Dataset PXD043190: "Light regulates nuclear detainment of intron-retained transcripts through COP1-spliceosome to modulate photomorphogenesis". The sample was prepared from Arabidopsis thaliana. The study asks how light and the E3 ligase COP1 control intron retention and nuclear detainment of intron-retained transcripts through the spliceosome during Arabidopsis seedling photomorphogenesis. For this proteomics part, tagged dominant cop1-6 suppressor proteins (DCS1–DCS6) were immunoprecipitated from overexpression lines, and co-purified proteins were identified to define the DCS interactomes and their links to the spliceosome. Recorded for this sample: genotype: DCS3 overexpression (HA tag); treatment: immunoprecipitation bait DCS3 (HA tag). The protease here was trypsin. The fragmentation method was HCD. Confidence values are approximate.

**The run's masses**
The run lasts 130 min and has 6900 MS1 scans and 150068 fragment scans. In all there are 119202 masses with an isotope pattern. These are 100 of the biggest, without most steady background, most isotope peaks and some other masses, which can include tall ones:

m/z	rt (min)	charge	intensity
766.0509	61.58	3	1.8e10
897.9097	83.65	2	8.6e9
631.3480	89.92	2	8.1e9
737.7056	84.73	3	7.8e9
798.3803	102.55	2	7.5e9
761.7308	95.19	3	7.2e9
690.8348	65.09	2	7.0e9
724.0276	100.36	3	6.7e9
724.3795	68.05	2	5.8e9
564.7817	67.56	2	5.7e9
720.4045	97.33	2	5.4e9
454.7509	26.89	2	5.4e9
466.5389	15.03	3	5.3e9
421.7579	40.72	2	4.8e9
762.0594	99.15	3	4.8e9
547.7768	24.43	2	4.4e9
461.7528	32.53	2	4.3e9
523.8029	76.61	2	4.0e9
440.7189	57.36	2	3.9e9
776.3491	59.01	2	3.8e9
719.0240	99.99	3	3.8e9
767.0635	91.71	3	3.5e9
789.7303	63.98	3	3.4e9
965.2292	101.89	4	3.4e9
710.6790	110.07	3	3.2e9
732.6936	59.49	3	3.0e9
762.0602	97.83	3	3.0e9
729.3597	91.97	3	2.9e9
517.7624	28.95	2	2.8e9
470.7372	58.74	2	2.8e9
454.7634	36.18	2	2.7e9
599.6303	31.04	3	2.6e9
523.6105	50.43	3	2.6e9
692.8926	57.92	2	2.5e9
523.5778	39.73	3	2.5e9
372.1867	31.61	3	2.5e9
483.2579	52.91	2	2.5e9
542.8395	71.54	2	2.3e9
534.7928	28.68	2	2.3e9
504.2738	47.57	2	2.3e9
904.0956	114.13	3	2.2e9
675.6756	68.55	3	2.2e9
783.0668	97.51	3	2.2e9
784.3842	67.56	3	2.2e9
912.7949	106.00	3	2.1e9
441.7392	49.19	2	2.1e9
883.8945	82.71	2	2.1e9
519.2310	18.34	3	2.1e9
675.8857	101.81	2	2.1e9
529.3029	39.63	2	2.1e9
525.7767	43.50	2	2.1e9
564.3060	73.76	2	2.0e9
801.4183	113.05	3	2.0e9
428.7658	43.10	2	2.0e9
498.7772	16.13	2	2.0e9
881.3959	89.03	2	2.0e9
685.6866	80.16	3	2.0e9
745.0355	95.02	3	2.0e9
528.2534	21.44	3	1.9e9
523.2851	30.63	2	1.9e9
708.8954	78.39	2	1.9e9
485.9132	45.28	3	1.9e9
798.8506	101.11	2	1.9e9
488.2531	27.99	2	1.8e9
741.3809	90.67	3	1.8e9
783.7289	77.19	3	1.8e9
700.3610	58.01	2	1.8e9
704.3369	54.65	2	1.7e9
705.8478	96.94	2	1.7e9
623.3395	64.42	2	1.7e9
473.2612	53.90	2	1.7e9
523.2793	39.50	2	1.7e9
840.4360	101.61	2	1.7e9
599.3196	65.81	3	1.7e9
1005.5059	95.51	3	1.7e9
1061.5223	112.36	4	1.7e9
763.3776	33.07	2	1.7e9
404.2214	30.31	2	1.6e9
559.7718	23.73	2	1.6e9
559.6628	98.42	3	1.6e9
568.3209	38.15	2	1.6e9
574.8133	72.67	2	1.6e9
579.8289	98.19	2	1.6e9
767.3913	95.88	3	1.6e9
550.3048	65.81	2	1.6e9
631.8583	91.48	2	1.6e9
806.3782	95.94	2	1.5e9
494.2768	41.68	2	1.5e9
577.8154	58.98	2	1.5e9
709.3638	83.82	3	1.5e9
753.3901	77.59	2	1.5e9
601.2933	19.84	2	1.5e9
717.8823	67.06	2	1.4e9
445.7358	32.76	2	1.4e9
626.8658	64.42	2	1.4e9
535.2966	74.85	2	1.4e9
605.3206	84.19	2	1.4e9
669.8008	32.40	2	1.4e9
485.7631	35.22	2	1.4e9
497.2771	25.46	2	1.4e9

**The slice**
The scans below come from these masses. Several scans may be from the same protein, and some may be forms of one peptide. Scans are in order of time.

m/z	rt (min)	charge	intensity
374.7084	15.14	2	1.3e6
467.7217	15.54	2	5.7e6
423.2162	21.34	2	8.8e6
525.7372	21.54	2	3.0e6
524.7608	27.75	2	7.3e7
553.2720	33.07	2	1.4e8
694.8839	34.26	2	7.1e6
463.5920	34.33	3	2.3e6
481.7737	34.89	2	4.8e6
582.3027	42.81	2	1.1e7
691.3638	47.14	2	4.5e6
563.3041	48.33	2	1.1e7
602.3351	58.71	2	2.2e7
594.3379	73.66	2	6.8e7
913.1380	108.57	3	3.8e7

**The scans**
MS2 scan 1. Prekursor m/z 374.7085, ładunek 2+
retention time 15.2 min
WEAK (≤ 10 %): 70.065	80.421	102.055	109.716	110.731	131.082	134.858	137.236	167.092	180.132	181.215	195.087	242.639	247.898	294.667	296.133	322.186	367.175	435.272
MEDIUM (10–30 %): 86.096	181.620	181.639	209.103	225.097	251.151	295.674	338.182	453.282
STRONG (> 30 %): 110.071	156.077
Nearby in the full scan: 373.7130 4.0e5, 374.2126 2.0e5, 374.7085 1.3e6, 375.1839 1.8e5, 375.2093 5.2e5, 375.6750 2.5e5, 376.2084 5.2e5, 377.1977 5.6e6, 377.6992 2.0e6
Proposed sequence: TGHALLH (95%)
From: Succinate dehydrogenase [ubiquinone] flavoprotein subunit 1, mitochondrial (SDH1-1, O82663) (or a close relative)
Peak labels: 86.096: immonium L/I, 110.071: immonium H, 131.082: a2, 156.077: y1, 167.092: internal GH-28, 195.087: internal GH, 209.103: internal HA, 251.151: y2-18, 295.674: y5^2+, 296.133: b3, 322.186: internal HAL, 367.175: b4, 435.272: y4-18, 453.282: y4

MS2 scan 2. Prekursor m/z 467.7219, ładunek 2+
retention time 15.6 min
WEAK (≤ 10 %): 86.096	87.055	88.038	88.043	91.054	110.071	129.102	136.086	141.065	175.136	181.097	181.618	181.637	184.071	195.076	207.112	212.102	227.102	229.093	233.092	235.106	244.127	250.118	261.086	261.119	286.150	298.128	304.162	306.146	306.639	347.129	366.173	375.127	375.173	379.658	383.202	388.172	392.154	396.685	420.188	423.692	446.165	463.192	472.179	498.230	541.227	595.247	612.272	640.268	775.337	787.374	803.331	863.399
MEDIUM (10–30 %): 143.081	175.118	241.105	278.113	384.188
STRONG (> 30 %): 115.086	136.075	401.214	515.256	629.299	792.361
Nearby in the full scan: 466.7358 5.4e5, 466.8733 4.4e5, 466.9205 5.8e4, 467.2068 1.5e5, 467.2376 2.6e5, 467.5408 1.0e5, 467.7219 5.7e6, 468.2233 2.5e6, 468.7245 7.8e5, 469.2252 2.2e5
Proposed sequence: AAYNNPER (99%)
From: Probable ubiquitin receptor RAD23a (RAD23A, Q84L32) (or a close relative)
Peak labels: 87.055: immonium N, 115.086: a2, 136.075: immonium Y, 143.081: b2, 175.118: y1, 207.112: internal AY-28, 212.102: internal NP, 227.102: internal PE, 229.093: internal NN, 235.106: internal AY, 250.118: internal YN-28, 278.113: internal YN, 286.150: y2-18, 304.162: y2, 306.146: b3, 306.639: y5-17^2+, 383.202: y3-18, 384.188: y3-17, 388.172: y6-17^2+, 392.154: internal YNN, 396.685: y6^2+, 401.214: y3, 420.188: b4, 423.692: y7-17^2+, 463.192: internal AYNN, 498.230: y4-17, 515.256: y4, 612.272: y5-17, 629.299: y5, 775.337: y6-17, 792.361: y6, 863.399: y7

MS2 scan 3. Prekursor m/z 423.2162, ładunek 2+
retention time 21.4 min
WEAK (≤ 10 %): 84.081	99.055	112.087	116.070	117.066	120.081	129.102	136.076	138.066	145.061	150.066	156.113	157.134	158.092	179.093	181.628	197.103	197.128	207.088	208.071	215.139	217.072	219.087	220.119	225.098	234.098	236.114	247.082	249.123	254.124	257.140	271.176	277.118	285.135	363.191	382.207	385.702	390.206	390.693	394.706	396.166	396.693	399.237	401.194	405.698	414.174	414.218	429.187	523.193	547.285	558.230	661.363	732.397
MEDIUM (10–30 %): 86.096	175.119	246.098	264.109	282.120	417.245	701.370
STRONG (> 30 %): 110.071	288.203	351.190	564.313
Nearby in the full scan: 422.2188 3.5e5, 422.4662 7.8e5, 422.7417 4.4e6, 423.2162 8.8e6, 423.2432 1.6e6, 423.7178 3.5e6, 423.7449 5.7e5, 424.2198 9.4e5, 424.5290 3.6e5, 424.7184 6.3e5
Proposed sequence: GSHFEIR (99%)
From: Probable ubiquitin receptor RAD23a (RAD23A, Q84L32) (or a close relative)
Peak labels: 86.096: immonium L/I, 110.071: immonium H, 112.087: immonium R-17, 117.066: a2, 120.081: immonium F, 145.061: b2, 158.092: y1-17, 175.119: y1, 197.103: internal SH-28, 207.088: internal SH-18, 225.098: internal SH, 249.123: internal FE-28, 254.124: a3, 257.140: internal HF-28, 264.109: b3-18, 271.176: y2-17, 277.118: internal FE, 282.120: b3, 285.135: internal HF, 288.203: y2, 351.190: y5^2+, 385.702: y6-18^2+, 394.706: y6^2+, 396.166: internal HFE-18, 399.237: y3-18, 401.194: a4, 414.174: internal HFE, 417.245: y3, 429.187: b4, 547.285: y4-17, 558.230: b5, 564.313: y4, 701.370: y5

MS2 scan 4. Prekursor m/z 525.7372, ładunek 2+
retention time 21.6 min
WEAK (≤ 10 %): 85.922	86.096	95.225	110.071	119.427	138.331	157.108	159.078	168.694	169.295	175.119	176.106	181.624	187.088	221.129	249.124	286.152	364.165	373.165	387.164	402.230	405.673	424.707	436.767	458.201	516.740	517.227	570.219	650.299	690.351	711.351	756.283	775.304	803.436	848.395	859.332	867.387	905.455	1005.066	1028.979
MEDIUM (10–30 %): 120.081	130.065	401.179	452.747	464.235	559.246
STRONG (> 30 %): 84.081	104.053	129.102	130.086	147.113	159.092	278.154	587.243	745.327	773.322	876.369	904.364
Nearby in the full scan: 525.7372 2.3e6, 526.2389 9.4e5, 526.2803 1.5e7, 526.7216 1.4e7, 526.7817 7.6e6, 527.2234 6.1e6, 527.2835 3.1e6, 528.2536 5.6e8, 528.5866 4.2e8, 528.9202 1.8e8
Proposed sequence: REDGEWMK (99%)
From: Succinate dehydrogenase [ubiquinone] flavoprotein subunit 1, mitochondrial (SDH1-1, O82663)
Peak labels: 84.081: immonium K-17, 104.053: immonium M, 129.102: y1-18, 130.086: y1-17, 147.113: y1, 159.092: immonium W, 278.154: y2, 286.152: b2, 387.164: b6^2+, 401.179: b3, 458.201: b4, 464.235: y3, 517.227: prec-17^2+, 559.246: a5, 570.219: b5-17, 587.243: b5, 650.299: y5, 745.327: a6, 773.322: b6, 876.369: a7, 904.364: b7

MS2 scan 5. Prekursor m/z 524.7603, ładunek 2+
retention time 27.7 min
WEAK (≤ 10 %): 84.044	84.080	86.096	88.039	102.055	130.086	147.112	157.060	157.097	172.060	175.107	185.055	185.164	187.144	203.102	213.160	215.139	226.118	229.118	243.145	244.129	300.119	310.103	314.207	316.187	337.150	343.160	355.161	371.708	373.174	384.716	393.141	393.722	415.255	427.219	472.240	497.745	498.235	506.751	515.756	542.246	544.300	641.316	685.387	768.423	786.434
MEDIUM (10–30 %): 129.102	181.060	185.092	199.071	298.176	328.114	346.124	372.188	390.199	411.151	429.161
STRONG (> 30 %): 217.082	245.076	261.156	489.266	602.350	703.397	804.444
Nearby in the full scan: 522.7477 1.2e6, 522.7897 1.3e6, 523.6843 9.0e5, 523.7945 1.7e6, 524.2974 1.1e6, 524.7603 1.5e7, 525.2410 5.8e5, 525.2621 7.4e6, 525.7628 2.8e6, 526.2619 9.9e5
Proposed sequence: DETTLVENK (99%)
From: Probable ubiquitin receptor RAD23a (RAD23A, Q84L32)
Peak labels: 84.044: immonium E-18, 84.080: immonium K-17, 86.096: immonium L/I, 88.039: a1, 102.055: immonium E, 129.102: y1-18, 130.086: y1-17, 147.112: y1, 175.107: internal TT-28, 185.092: internal TT-18, 185.164: internal LV-28, 187.144: internal TL-28, 203.102: internal TT, 213.160: internal LV, 215.139: internal TL, 217.082: a2, 229.118: internal VE, 243.145: y2-18, 244.129: y2-17, 245.076: b2, 261.156: y2, 298.176: internal TTL-18, 314.207: internal TLV, 316.187: internal TTL, 328.114: b3-18, 343.160: internal VEN, 346.124: b3, 372.188: y3-18, 373.174: y3-17, 390.199: y3, 393.722: y7-18^2+, 415.255: internal TTLV, 429.161: b4-18, 472.240: y4-17, 489.266: y4, 515.756: prec-18^2+, 542.246: b5-18, 602.350: y5, 641.316: b6-18, 685.387: y6-18, 703.397: y6, 786.434: y7-18, 804.444: y7

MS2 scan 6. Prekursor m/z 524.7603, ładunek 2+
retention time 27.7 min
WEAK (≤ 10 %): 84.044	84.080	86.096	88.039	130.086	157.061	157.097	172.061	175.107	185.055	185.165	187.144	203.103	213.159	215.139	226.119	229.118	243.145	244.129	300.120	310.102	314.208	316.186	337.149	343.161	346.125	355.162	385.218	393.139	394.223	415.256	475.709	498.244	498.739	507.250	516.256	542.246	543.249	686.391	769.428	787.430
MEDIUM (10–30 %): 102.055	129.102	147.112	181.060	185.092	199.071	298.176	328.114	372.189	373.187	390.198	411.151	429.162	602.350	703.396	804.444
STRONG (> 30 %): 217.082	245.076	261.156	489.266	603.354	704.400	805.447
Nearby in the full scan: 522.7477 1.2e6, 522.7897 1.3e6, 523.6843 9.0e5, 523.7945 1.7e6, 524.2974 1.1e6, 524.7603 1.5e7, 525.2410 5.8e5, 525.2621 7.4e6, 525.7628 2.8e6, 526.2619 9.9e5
Same precursor as scan 5 and at about the same time. The peaks in common include scan 5's b3, y1, y2, y3, y4, y5, y6 and y7.
Proposed sequence: DETTLVENK (99%)
From: Probable ubiquitin receptor RAD23a (RAD23A, Q84L32)
Peak labels: 84.044: immonium E-18, 84.080: immonium K-17, 86.096: immonium L/I, 88.039: a1, 102.055: immonium E, 129.102: y1-18, 130.086: y1-17, 147.112: y1, 175.107: internal TT-28, 185.092: internal TT-18, 185.165: internal LV-28, 187.144: internal TL-28, 203.103: internal TT, 213.159: internal LV, 215.139: internal TL, 217.082: a2, 229.118: internal VE, 243.145: y2-18, 244.129: y2-17, 245.076: b2, 261.156: y2, 298.176: internal TTL-18, 314.208: internal TLV, 316.186: internal TTL, 328.114: b3-18, 343.161: internal VEN, 346.125: b3, 372.189: y3-18, 390.198: y3, 415.256: internal TTLV, 429.162: b4-18, 489.266: y4, 542.246: b5-18, 602.350: y5, 703.396: y6, 804.444: y7

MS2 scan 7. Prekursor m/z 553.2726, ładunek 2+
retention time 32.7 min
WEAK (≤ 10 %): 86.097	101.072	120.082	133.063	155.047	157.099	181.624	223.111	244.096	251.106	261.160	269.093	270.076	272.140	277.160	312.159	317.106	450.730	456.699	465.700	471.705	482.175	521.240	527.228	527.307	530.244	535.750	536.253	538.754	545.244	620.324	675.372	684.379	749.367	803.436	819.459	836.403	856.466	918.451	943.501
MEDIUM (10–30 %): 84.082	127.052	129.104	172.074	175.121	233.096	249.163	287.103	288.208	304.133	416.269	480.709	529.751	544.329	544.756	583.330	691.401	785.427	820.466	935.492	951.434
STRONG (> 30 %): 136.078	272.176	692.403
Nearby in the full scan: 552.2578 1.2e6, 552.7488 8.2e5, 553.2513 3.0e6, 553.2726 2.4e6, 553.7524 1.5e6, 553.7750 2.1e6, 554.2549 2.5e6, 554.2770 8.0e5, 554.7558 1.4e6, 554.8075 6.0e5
Proposed sequence: GNDQFQQLR (99%)
From: Probable ubiquitin receptor RAD23a (RAD23A, Q84L32)
Peak labels: 86.097: immonium L/I, 101.072: immonium Q, 120.082: immonium F, 155.047: b2-17, 172.074: b2, 175.121: y1, 269.093: b3-18, 270.076: b3-17, 287.103: b3, 288.208: y2, 416.269: y3, 527.307: y4-17, 544.329: y4, 691.401: y5, 819.459: y6
Likely also present: GVDSESFNPR (2+), giving 157.099: b2, 272.176: y2, 620.324: y5, 749.367: y6, 836.403: y7, 951.434: y8

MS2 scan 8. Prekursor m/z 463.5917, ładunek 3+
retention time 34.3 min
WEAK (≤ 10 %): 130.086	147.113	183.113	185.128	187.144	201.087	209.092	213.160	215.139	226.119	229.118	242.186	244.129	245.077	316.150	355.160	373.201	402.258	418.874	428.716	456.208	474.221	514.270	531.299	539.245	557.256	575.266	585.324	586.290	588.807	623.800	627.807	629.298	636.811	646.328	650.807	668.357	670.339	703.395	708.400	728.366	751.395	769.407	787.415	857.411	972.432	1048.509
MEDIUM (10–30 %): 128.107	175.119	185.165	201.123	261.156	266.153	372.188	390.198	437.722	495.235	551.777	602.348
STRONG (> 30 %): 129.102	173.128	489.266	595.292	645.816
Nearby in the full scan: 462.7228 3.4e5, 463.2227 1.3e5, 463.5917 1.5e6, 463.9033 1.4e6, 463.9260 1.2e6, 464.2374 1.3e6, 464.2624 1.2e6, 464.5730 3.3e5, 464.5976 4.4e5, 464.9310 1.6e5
Compared with scan 5, this peptide measures about 340.25 Da heavier. Shared peaks include scan 5's y1, y2, y3, y4, y5 and y6. Shifted by that mass: scan 5's b2 to 585.324 (b5 here).
Proposed sequence: VLKDETTLVENK (99%)
From: Probable ubiquitin receptor RAD23a (RAD23A, Q84L32)
Peak labels: 129.102: y1-18, 130.086: y1-17, 147.113: y1, 185.165: a2, 213.160: b2, 244.129: y2-17, 261.156: y2, 372.188: y3-18, 390.198: y3, 474.221: internal KDET, 489.266: y4, 585.324: b5, 588.807: y10^2+, 602.348: y5, 668.357: b6-18, 703.395: y6, 769.407: b7-18, 787.415: b7, 1048.509: y9

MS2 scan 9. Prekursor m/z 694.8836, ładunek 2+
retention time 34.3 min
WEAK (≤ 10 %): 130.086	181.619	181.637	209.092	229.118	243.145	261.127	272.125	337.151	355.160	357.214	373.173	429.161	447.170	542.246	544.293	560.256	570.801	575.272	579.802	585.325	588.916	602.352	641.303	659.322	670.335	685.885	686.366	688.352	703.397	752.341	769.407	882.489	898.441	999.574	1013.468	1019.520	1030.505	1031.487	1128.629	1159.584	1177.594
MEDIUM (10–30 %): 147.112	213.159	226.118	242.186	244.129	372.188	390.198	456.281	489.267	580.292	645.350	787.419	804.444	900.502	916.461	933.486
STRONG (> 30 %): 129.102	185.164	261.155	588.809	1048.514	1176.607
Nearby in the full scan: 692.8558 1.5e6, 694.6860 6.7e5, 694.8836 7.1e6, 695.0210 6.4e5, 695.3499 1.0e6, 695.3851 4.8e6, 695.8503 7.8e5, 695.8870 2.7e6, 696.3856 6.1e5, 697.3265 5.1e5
The same neutral mass as scan 8, at another charge and at about the same time. Shared peaks include that scan's y1, y2, y3, y4, y5, y6, y9 and y10^2+.
Proposed sequence: VLKDETTLVENK (99%)
From: Probable ubiquitin receptor RAD23a (RAD23A, Q84L32)
Peak labels: 129.102: y1-18, 130.086: y1-17, 147.112: y1, 185.164: a2, 213.159: b2, 229.118: internal VE, 242.186: internal LK, 243.145: y2-18, 244.129: y2-17, 261.155: y2, 357.214: internal LKD, 372.188: y3-18, 373.173: y3-17, 390.198: y3, 447.170: internal DETT, 456.281: b4, 489.267: y4, 579.802: y10-18^2+, 580.292: y10-17^2+, 585.325: b5, 588.809: y10^2+, 602.352: y5, 645.350: y11^2+, 685.885: prec-18^2+, 686.366: b6, 703.397: y6, 769.407: b7-18, 787.419: b7, 804.444: y7, 882.489: b8-18, 900.502: b8, 916.461: y8-17, 933.486: y8, 999.574: b9, 1030.505: y9-18, 1031.487: y9-17, 1048.514: y9, 1159.584: y10-17, 1176.607: y10

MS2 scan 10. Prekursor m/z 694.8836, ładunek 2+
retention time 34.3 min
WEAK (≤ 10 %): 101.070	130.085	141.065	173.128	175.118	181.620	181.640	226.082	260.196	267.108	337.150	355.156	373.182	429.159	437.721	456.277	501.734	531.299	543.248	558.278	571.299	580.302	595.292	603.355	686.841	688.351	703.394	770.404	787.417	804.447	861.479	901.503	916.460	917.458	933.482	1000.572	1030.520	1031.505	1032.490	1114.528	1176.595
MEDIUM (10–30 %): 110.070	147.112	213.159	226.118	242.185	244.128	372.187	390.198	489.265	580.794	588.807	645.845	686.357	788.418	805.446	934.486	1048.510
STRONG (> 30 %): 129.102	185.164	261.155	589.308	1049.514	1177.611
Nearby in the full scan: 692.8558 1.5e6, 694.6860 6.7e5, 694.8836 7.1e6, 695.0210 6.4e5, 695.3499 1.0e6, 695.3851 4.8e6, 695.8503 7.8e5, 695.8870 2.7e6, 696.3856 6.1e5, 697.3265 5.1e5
The same precursor as scan 9 and at about the same time. The peaks in common include scan 9's y3, y4, y6, y7, y8, y9, y10 and y10^2+.
Proposed sequence: VLKDETTLVENK (99%)
From: Probable ubiquitin receptor RAD23a (RAD23A, Q84L32)
Peak labels: 129.102: y1-18, 130.085: y1-17, 147.112: y1, 185.164: a2, 213.159: b2, 244.128: y2-17, 261.155: y2, 372.187: y3-18, 390.198: y3, 456.277: b4, 489.265: y4, 588.807: y10^2+, 703.394: y6, 787.417: b7, 804.447: y7, 916.460: y8-17, 933.482: y8, 1048.510: y9, 1176.595: y10

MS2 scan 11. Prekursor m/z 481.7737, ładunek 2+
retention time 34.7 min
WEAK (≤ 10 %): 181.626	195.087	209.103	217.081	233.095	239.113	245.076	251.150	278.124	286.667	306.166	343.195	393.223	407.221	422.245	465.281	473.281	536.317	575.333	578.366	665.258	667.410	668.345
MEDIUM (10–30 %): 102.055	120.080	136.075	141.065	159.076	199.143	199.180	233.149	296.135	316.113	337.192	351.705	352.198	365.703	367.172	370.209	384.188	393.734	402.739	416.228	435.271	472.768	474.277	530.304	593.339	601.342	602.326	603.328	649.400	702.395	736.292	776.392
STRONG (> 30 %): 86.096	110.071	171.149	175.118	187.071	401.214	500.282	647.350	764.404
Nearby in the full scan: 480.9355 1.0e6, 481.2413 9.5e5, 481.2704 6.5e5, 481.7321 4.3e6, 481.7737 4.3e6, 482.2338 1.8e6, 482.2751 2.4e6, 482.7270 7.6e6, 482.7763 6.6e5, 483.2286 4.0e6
Compared with scan 1, the neutral mass is about 214.13 Da heavier. Shared peaks include scan 1's b3 and b4. Shifted by that mass, divided by the ion's charge: scan 1's y1 to 370.209 (y3 here), y4 to 667.410 (y6 here), y5^2+ to 402.739 (y7^2+ here).
Proposed sequence: TGHALLHTL (99%)
From: Succinate dehydrogenase [ubiquinone] flavoprotein subunit 1, mitochondrial (SDH1-1, O82663) (or a close relative)
Peak labels: 86.096: immonium L/I, 110.071: immonium H, 141.065: b2-18, 159.076: b2, 233.149: y2, 278.124: b3-18, 296.135: b3, 352.198: y3-18, 365.703: b7^2+, 367.172: b4, 370.209: y3, 393.734: y7-18^2+, 402.739: y7^2+, 407.221: b8-18^2+, 416.228: b8^2+, 422.245: y8-18^2+, 435.271: internal HALL, 465.281: y4-18, 472.768: prec-18^2+, 575.333: b6-18, 578.366: y5-18, 593.339: b6, 649.400: y6-18, 667.410: y6

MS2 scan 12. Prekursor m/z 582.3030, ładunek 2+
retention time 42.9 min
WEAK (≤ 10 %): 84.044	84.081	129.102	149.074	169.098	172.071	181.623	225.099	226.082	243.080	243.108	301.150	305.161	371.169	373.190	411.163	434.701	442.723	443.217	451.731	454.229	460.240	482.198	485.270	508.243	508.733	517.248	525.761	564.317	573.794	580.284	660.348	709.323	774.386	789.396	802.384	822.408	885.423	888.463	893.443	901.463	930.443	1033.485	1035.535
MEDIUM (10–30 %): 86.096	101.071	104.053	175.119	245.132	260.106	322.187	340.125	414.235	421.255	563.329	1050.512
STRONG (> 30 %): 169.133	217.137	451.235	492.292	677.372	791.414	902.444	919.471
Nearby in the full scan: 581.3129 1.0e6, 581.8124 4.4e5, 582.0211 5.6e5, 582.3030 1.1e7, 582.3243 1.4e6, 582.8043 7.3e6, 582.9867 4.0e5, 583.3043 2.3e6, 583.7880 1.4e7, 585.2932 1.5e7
Proposed sequence: IMQNNAAVFR (99%)
From: Succinate dehydrogenase [ubiquinone] flavoprotein subunit 1, mitochondrial (SDH1-1, O82663)
Peak labels: 84.044: immonium Q-17, 86.096: immonium L/I, 101.071: immonium Q, 104.053: immonium M, 175.119: y1, 217.137: a2, 243.108: internal QN, 245.132: b2, 260.106: internal MQ, 305.161: y2-17, 322.187: y2, 371.169: internal NNAA, 373.190: b3, 421.255: y3, 451.731: y8-17^2+, 460.240: y8^2+, 492.292: y4, 517.248: y9-17^2+, 525.761: y9^2+, 563.329: y5, 573.794: prec-17^2+, 660.348: y6-17, 677.372: y6, 774.386: y7-17, 791.414: y7, 902.444: y8-17, 919.471: y8, 1033.485: y9-17, 1050.512: y9

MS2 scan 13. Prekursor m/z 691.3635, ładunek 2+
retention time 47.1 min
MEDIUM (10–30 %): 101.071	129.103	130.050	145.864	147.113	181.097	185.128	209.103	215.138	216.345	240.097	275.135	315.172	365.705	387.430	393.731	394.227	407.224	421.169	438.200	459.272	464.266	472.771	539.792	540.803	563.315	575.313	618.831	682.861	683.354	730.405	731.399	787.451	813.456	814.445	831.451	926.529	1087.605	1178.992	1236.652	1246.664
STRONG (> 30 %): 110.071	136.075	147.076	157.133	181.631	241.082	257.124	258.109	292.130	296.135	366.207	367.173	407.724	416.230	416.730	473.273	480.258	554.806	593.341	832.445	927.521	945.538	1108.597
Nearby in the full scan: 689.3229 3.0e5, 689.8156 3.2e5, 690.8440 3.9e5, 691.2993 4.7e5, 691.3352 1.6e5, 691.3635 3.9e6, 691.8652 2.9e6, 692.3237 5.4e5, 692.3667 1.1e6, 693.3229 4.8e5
Compared with scan 11, this peptide measures about 419.18 Da heavier. The peaks in common include that scan's b3, b4, b6, b7^2+ and b8^2+.
Proposed sequence: TGHALLHTLYGQA (98%)
From: Succinate dehydrogenase [ubiquinone] flavoprotein subunit 1, mitochondrial (SDH1-1, O82663) (or a close relative)
Peak labels: 101.071: immonium Q, 110.071: immonium H, 136.075: immonium Y, 257.124: y3-18, 258.109: y3-17, 275.135: y3, 296.135: b3, 365.705: b7^2+, 367.173: b4, 407.224: b8-18^2+, 416.230: b8^2+, 421.169: y4-17, 438.200: y4, 472.771: b9^2+, 480.258: b5, 593.341: b6, 730.405: b7, 831.451: b8, 926.529: b9-18

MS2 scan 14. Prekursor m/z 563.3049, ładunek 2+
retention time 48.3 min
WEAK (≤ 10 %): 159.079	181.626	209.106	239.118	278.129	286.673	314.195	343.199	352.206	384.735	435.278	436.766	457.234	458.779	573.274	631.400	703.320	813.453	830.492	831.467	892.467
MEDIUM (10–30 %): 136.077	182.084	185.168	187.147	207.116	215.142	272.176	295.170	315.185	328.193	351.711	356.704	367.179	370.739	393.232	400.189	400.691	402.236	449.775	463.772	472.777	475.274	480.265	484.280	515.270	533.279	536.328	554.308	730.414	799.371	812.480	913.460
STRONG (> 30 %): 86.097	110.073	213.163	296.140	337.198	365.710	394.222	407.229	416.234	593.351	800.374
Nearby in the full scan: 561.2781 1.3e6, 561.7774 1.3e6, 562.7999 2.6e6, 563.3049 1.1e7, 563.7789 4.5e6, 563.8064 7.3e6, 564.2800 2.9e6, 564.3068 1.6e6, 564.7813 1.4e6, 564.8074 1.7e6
Against scan 11, this peptide measures about 163.06 Da heavier. Recurring here: scan 11's b2, b3, b4, b6, b7^2+ and b8^2+. Moved by the same mass, divided by the ion's charge: that scan's y3 to 533.279 (y4 here), y6 to 830.492 (y7 here), y7^2+ to 484.280 (y8^2+ here).
Proposed sequence: TGHALLHTLY (99%)
From: Succinate dehydrogenase [ubiquinone] flavoprotein subunit 1, mitochondrial (SDH1-1, O82663) (or a close relative)
Peak labels: 86.097: immonium L/I, 110.073: immonium H, 136.077: immonium Y, 159.079: b2, 182.084: y1, 187.147: internal TL-28, 209.106: internal HA, 215.142: internal TL, 239.118: internal HT, 278.129: b3-18, 295.170: y2, 296.140: b3, 352.206: internal LHT, 356.704: b7-18^2+, 365.710: b7^2+, 367.179: b4, 407.229: b8-18^2+, 416.234: b8^2+, 435.278: internal HALL, 463.772: b9-18^2+, 472.777: b9^2+, 475.274: y8-18^2+, 480.265: b5, 484.280: y8^2+, 515.270: y4-18, 533.279: y4, 554.308: prec-18^2+, 593.351: b6, 730.414: b7, 812.480: y7-18, 813.453: b8-18, 830.492: y7, 831.467: b8

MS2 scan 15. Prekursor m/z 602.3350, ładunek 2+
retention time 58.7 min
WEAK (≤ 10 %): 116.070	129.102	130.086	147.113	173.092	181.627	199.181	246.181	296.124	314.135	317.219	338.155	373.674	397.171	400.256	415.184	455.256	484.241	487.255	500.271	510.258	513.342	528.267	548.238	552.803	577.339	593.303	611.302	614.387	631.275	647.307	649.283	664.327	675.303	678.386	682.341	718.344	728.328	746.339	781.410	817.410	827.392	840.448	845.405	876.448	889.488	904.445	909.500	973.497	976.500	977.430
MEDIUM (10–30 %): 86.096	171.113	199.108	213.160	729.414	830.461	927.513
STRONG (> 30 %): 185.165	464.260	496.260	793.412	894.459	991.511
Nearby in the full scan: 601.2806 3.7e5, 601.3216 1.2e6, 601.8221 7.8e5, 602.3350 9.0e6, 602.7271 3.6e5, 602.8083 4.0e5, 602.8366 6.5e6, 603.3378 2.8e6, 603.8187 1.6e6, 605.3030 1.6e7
Proposed sequence: VLPTDTIM[+15.9949]AVK (99%)
From: Probable ubiquitin receptor RAD23a (RAD23A, Q84L32)
Peak labels: 86.096: immonium L/I, 129.102: y1-18, 130.086: y1-17, 147.113: y1, 171.113: internal AV, 185.165: a2, 199.108: internal PT, 213.160: b2, 246.181: y2, 296.124: internal PTD-18, 314.135: internal PTD, 317.219: y3, 400.256: y4-64, 415.184: internal PTDT, 464.260: y9-64^2+, 487.255: y9-18^2+, 496.260: y9^2+, 513.342: y5-64, 528.267: internal PTDTI, 552.803: y10^2+, 577.339: y5, 614.387: y6-64, 675.303: internal PTDTIM[+15.9949], 678.386: y6, 729.414: y7-64, 793.412: y7, 830.461: y8-64, 876.448: y8-18, 894.459: y8, 927.513: y9-64, 973.497: y9-18, 991.511: y9

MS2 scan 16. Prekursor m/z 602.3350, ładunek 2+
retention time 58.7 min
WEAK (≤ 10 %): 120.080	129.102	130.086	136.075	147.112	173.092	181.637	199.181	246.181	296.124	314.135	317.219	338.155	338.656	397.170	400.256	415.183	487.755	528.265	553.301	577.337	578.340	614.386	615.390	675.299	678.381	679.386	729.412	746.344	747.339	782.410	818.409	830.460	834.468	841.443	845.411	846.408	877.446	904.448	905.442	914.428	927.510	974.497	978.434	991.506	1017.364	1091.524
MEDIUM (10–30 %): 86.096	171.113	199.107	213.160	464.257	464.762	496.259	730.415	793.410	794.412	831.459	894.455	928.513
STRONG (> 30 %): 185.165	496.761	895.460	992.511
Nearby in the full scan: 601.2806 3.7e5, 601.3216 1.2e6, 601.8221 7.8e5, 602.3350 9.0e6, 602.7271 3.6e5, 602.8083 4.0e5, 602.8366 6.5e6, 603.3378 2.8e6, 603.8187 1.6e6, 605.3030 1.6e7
The same precursor as scan 15 and at about the same time. The peaks in common include scan 15's y2, y3, y5, y6, y7, y8, y9 and y9^2+.
Proposed sequence: VLPTDTIM[+15.9949]AVK (99%)
From: Probable ubiquitin receptor RAD23a (RAD23A, Q84L32)
Peak labels: 86.096: immonium L/I, 129.102: y1-18, 130.086: y1-17, 147.112: y1, 185.165: a2, 213.160: b2, 246.181: y2, 296.124: internal PTD-18, 314.135: internal PTD, 317.219: y3, 400.256: y4-64, 415.183: internal PTDT, 464.257: y4, 496.259: y9^2+, 528.265: internal PTDTI, 577.337: y5, 614.386: y6-64, 675.299: internal PTDTIM[+15.9949], 678.381: y6, 729.412: y7-64, 793.410: y7, 830.460: y8-64, 894.455: y8, 927.510: y9-64, 991.506: y9

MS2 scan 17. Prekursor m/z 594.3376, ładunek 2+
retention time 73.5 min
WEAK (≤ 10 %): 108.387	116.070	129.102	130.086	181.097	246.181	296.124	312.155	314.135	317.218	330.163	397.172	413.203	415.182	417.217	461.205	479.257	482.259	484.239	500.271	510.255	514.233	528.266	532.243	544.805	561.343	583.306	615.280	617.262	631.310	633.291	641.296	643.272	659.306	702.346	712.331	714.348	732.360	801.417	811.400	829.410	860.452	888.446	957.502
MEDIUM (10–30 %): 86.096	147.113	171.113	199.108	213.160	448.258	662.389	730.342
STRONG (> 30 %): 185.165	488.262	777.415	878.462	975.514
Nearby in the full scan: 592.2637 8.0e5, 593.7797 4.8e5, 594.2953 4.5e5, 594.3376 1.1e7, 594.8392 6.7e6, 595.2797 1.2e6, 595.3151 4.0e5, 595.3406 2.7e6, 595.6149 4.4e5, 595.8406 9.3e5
Against scan 15, this peptide measures about 15.99 Da lighter. Shared peaks include scan 15's b2, y1, y2 and y3. Moved by the same mass: that scan's y5 to 561.343, y6 to 662.389, y7 to 777.415, y8 to 878.462, y9 to 975.514.
Proposed sequence: VLPTDTIMAVK (99%)
From: Probable ubiquitin receptor RAD23a (RAD23A, Q84L32)
Peak labels: 86.096: immonium L/I, 129.102: y1-18, 130.086: y1-17, 147.113: y1, 171.113: internal AV, 181.097: internal PT-18, 185.165: a2, 199.108: internal PT, 213.160: b2, 246.181: y2, 296.124: internal PTD-18, 314.135: internal PTD, 317.218: y3, 415.182: internal PTDT, 417.217: internal TIMA, 448.258: y4, 461.205: internal DTIM, 479.257: y9-18^2+, 488.262: y9^2+, 528.266: internal PTDTI, 544.805: y10^2+, 561.343: y5, 659.306: internal PTDTIM, 662.389: y6, 777.415: y7, 860.452: y8-18, 878.462: y8, 957.502: y9-18, 975.514: y9

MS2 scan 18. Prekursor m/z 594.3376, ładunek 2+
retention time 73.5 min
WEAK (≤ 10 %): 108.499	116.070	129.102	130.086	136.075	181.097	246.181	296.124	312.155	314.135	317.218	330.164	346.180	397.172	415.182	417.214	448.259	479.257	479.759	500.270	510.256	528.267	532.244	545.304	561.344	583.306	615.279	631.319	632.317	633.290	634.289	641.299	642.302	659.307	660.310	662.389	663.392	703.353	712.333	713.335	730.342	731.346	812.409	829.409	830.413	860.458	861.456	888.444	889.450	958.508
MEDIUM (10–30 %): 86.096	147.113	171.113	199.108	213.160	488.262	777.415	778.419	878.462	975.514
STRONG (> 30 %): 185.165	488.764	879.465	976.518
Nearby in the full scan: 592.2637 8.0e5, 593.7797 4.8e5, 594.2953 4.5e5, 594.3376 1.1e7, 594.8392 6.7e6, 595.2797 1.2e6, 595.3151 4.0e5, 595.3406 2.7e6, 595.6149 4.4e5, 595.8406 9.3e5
The same precursor as scan 17 and at about the same time. Recurring here: that scan's y3, y4, y5, y6, y7, y8, y9 and y9^2+.
Proposed sequence: VLPTDTIMAVK (99%)
From: Probable ubiquitin receptor RAD23a (RAD23A, Q84L32)
Peak labels: 86.096: immonium L/I, 129.102: y1-18, 130.086: y1-17, 147.113: y1, 185.165: a2, 213.160: b2, 246.181: y2, 296.124: internal PTD-18, 312.155: internal DTI-18, 314.135: internal PTD, 317.218: y3, 330.164: internal DTI, 346.180: internal TIM, 415.182: internal PTDT, 417.214: internal TIMA, 448.259: y4, 479.257: y9-18^2+, 488.262: y9^2+, 528.267: internal PTDTI, 561.344: y5, 659.307: internal PTDTIM, 662.389: y6, 777.415: y7, 860.458: y8-18, 878.462: y8, 975.514: y9

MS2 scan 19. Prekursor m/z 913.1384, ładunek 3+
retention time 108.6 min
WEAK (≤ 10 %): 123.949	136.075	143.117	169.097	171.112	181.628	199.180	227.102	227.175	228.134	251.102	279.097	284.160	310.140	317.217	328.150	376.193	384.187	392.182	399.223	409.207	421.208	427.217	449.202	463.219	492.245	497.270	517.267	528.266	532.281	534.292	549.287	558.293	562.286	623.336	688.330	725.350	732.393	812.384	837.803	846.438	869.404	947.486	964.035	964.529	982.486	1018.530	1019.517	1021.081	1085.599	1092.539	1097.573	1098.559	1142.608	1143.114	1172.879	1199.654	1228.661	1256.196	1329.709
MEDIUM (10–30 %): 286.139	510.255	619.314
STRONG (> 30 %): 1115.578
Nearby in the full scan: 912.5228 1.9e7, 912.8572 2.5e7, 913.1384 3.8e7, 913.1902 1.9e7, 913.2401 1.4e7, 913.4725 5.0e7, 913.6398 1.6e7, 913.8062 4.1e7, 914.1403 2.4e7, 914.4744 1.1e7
Proposed sequence: AVDYLYSGIPETVTIPATNLSGVGSGR (99%)
From: Probable ubiquitin receptor RAD23a (RAD23A, Q84L32)
Peak labels: 136.075: immonium Y, 143.117: a2, 169.097: internal PA, 171.112: b2, 227.102: internal PE, 228.134: internal NL, 251.102: internal YS, 279.097: internal DY, 286.139: b3, 310.140: internal PET-18, 328.150: internal PET, 376.193: y4, 384.187: internal PATN, 392.182: internal DYL, 421.208: a4, 427.217: internal PETV, 449.202: b4, 497.270: internal PATNL, 528.266: internal PETVT, 532.281: y6, 534.292: a5, 549.287: y12-18^2+, 558.293: y12^2+, 562.286: b5, 619.314: y7, 725.350: b6, 732.393: y8, 812.384: b7, 846.438: y9, 869.404: b8, 947.486: y10, 982.486: b9, 1018.530: y11, 1097.573: y12-18, 1098.559: y12-17, 1115.578: y12, 1228.661: y13, 1329.709: y14

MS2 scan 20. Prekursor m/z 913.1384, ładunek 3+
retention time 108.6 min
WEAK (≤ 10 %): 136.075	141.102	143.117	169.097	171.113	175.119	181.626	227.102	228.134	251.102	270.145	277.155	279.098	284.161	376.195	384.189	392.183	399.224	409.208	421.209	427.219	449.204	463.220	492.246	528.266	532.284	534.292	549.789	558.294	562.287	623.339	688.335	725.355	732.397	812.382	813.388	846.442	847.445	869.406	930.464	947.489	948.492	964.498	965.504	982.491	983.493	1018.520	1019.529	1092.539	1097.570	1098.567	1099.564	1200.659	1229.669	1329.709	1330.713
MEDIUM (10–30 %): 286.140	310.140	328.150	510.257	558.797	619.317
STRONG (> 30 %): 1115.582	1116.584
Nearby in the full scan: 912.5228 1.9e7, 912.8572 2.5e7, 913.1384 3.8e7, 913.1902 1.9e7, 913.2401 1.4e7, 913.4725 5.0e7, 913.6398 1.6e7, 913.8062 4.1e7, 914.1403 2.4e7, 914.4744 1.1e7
The same precursor as scan 19 and at about the same time. The peaks in common include scan 19's y7, y8, y9, y10, y11, y12, y12^2+ and y14.
Proposed sequence: AVDYLYSGIPETVTIPATNLSGVGSGR (99%)
From: Probable ubiquitin receptor RAD23a (RAD23A, Q84L32)
Peak labels: 136.075: immonium Y, 141.102: internal PA-28, 143.117: a2, 169.097: internal PA, 171.113: b2, 175.119: y1, 227.102: internal PE, 228.134: internal NL, 251.102: internal YS, 270.145: internal PAT, 277.155: internal YL, 279.098: internal DY, 286.140: b3, 310.140: internal PET-18, 328.150: internal PET, 376.195: y4, 384.189: internal PATN, 392.183: internal DYL, 421.209: a4, 427.219: internal PETV, 449.204: b4, 528.266: internal PETVT, 532.284: y6, 534.292: a5, 558.294: y12^2+, 558.797: y12^2+ 13C, 562.287: b5, 619.317: y7, 725.355: b6, 732.397: y8, 812.382: b7, 846.442: y9, 869.406: b8, 930.464: y10-17, 947.489: y10, 948.492: y10 13C, 982.491: b9, 983.493: b9 13C, 1018.520: y11, 1097.570: y12-18, 1115.582: y12, 1116.584: y12 13C, 1329.709: y14

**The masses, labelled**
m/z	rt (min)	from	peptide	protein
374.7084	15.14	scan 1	TGHALLH	SDH1-1 (or a close relative)
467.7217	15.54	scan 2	AAYNNPER	RAD23A (or a close relative)
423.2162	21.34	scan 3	GSHFEIR	RAD23A (or a close relative)
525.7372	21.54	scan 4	REDGEWMK	SDH1-1
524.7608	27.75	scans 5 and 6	DETTLVENK	RAD23A
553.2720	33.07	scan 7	GNDQFQQLR	RAD23A
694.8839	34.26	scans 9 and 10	VLKDETTLVENK	RAD23A
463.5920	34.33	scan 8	VLKDETTLVENK	RAD23A
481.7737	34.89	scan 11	TGHALLHTL	SDH1-1 (or a close relative)
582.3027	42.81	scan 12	IMQNNAAVFR	SDH1-1
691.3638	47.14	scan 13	TGHALLHTLYGQA	SDH1-1 (or a close relative)
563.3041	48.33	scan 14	TGHALLHTLY	SDH1-1 (or a close relative)
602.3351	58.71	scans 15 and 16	VLPTDTIM[+15.9949]AVK	RAD23A
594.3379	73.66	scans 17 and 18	VLPTDTIMAVK	RAD23A
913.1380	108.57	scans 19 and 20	AVDYLYSGIPETVTIPATNLSGVGSGR	RAD23A

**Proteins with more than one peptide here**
- Scans 1, 4, 11, 12, 13 and 14: 6 peptides of Succinate dehydrogenase [ubiquinone] flavoprotein subunit 1, mitochondrial (SDH1-1, O82663). These scans cover residues 184-196, 508-517 and 590-597 of its 634 residues. 4 of the peptides could also come from a close relative.
- Scans 2, 3, 5, 6, 7, 8, 9, 10, 15, 16, 17, 18, 19 and 20: 7 peptides of Probable ubiquitin receptor RAD23a (RAD23A, Q84L32). These scans cover residues 10-27, 52-63, 172-206 and 246-254 of its 368 residues. 2 of the peptides could also come from a close relative.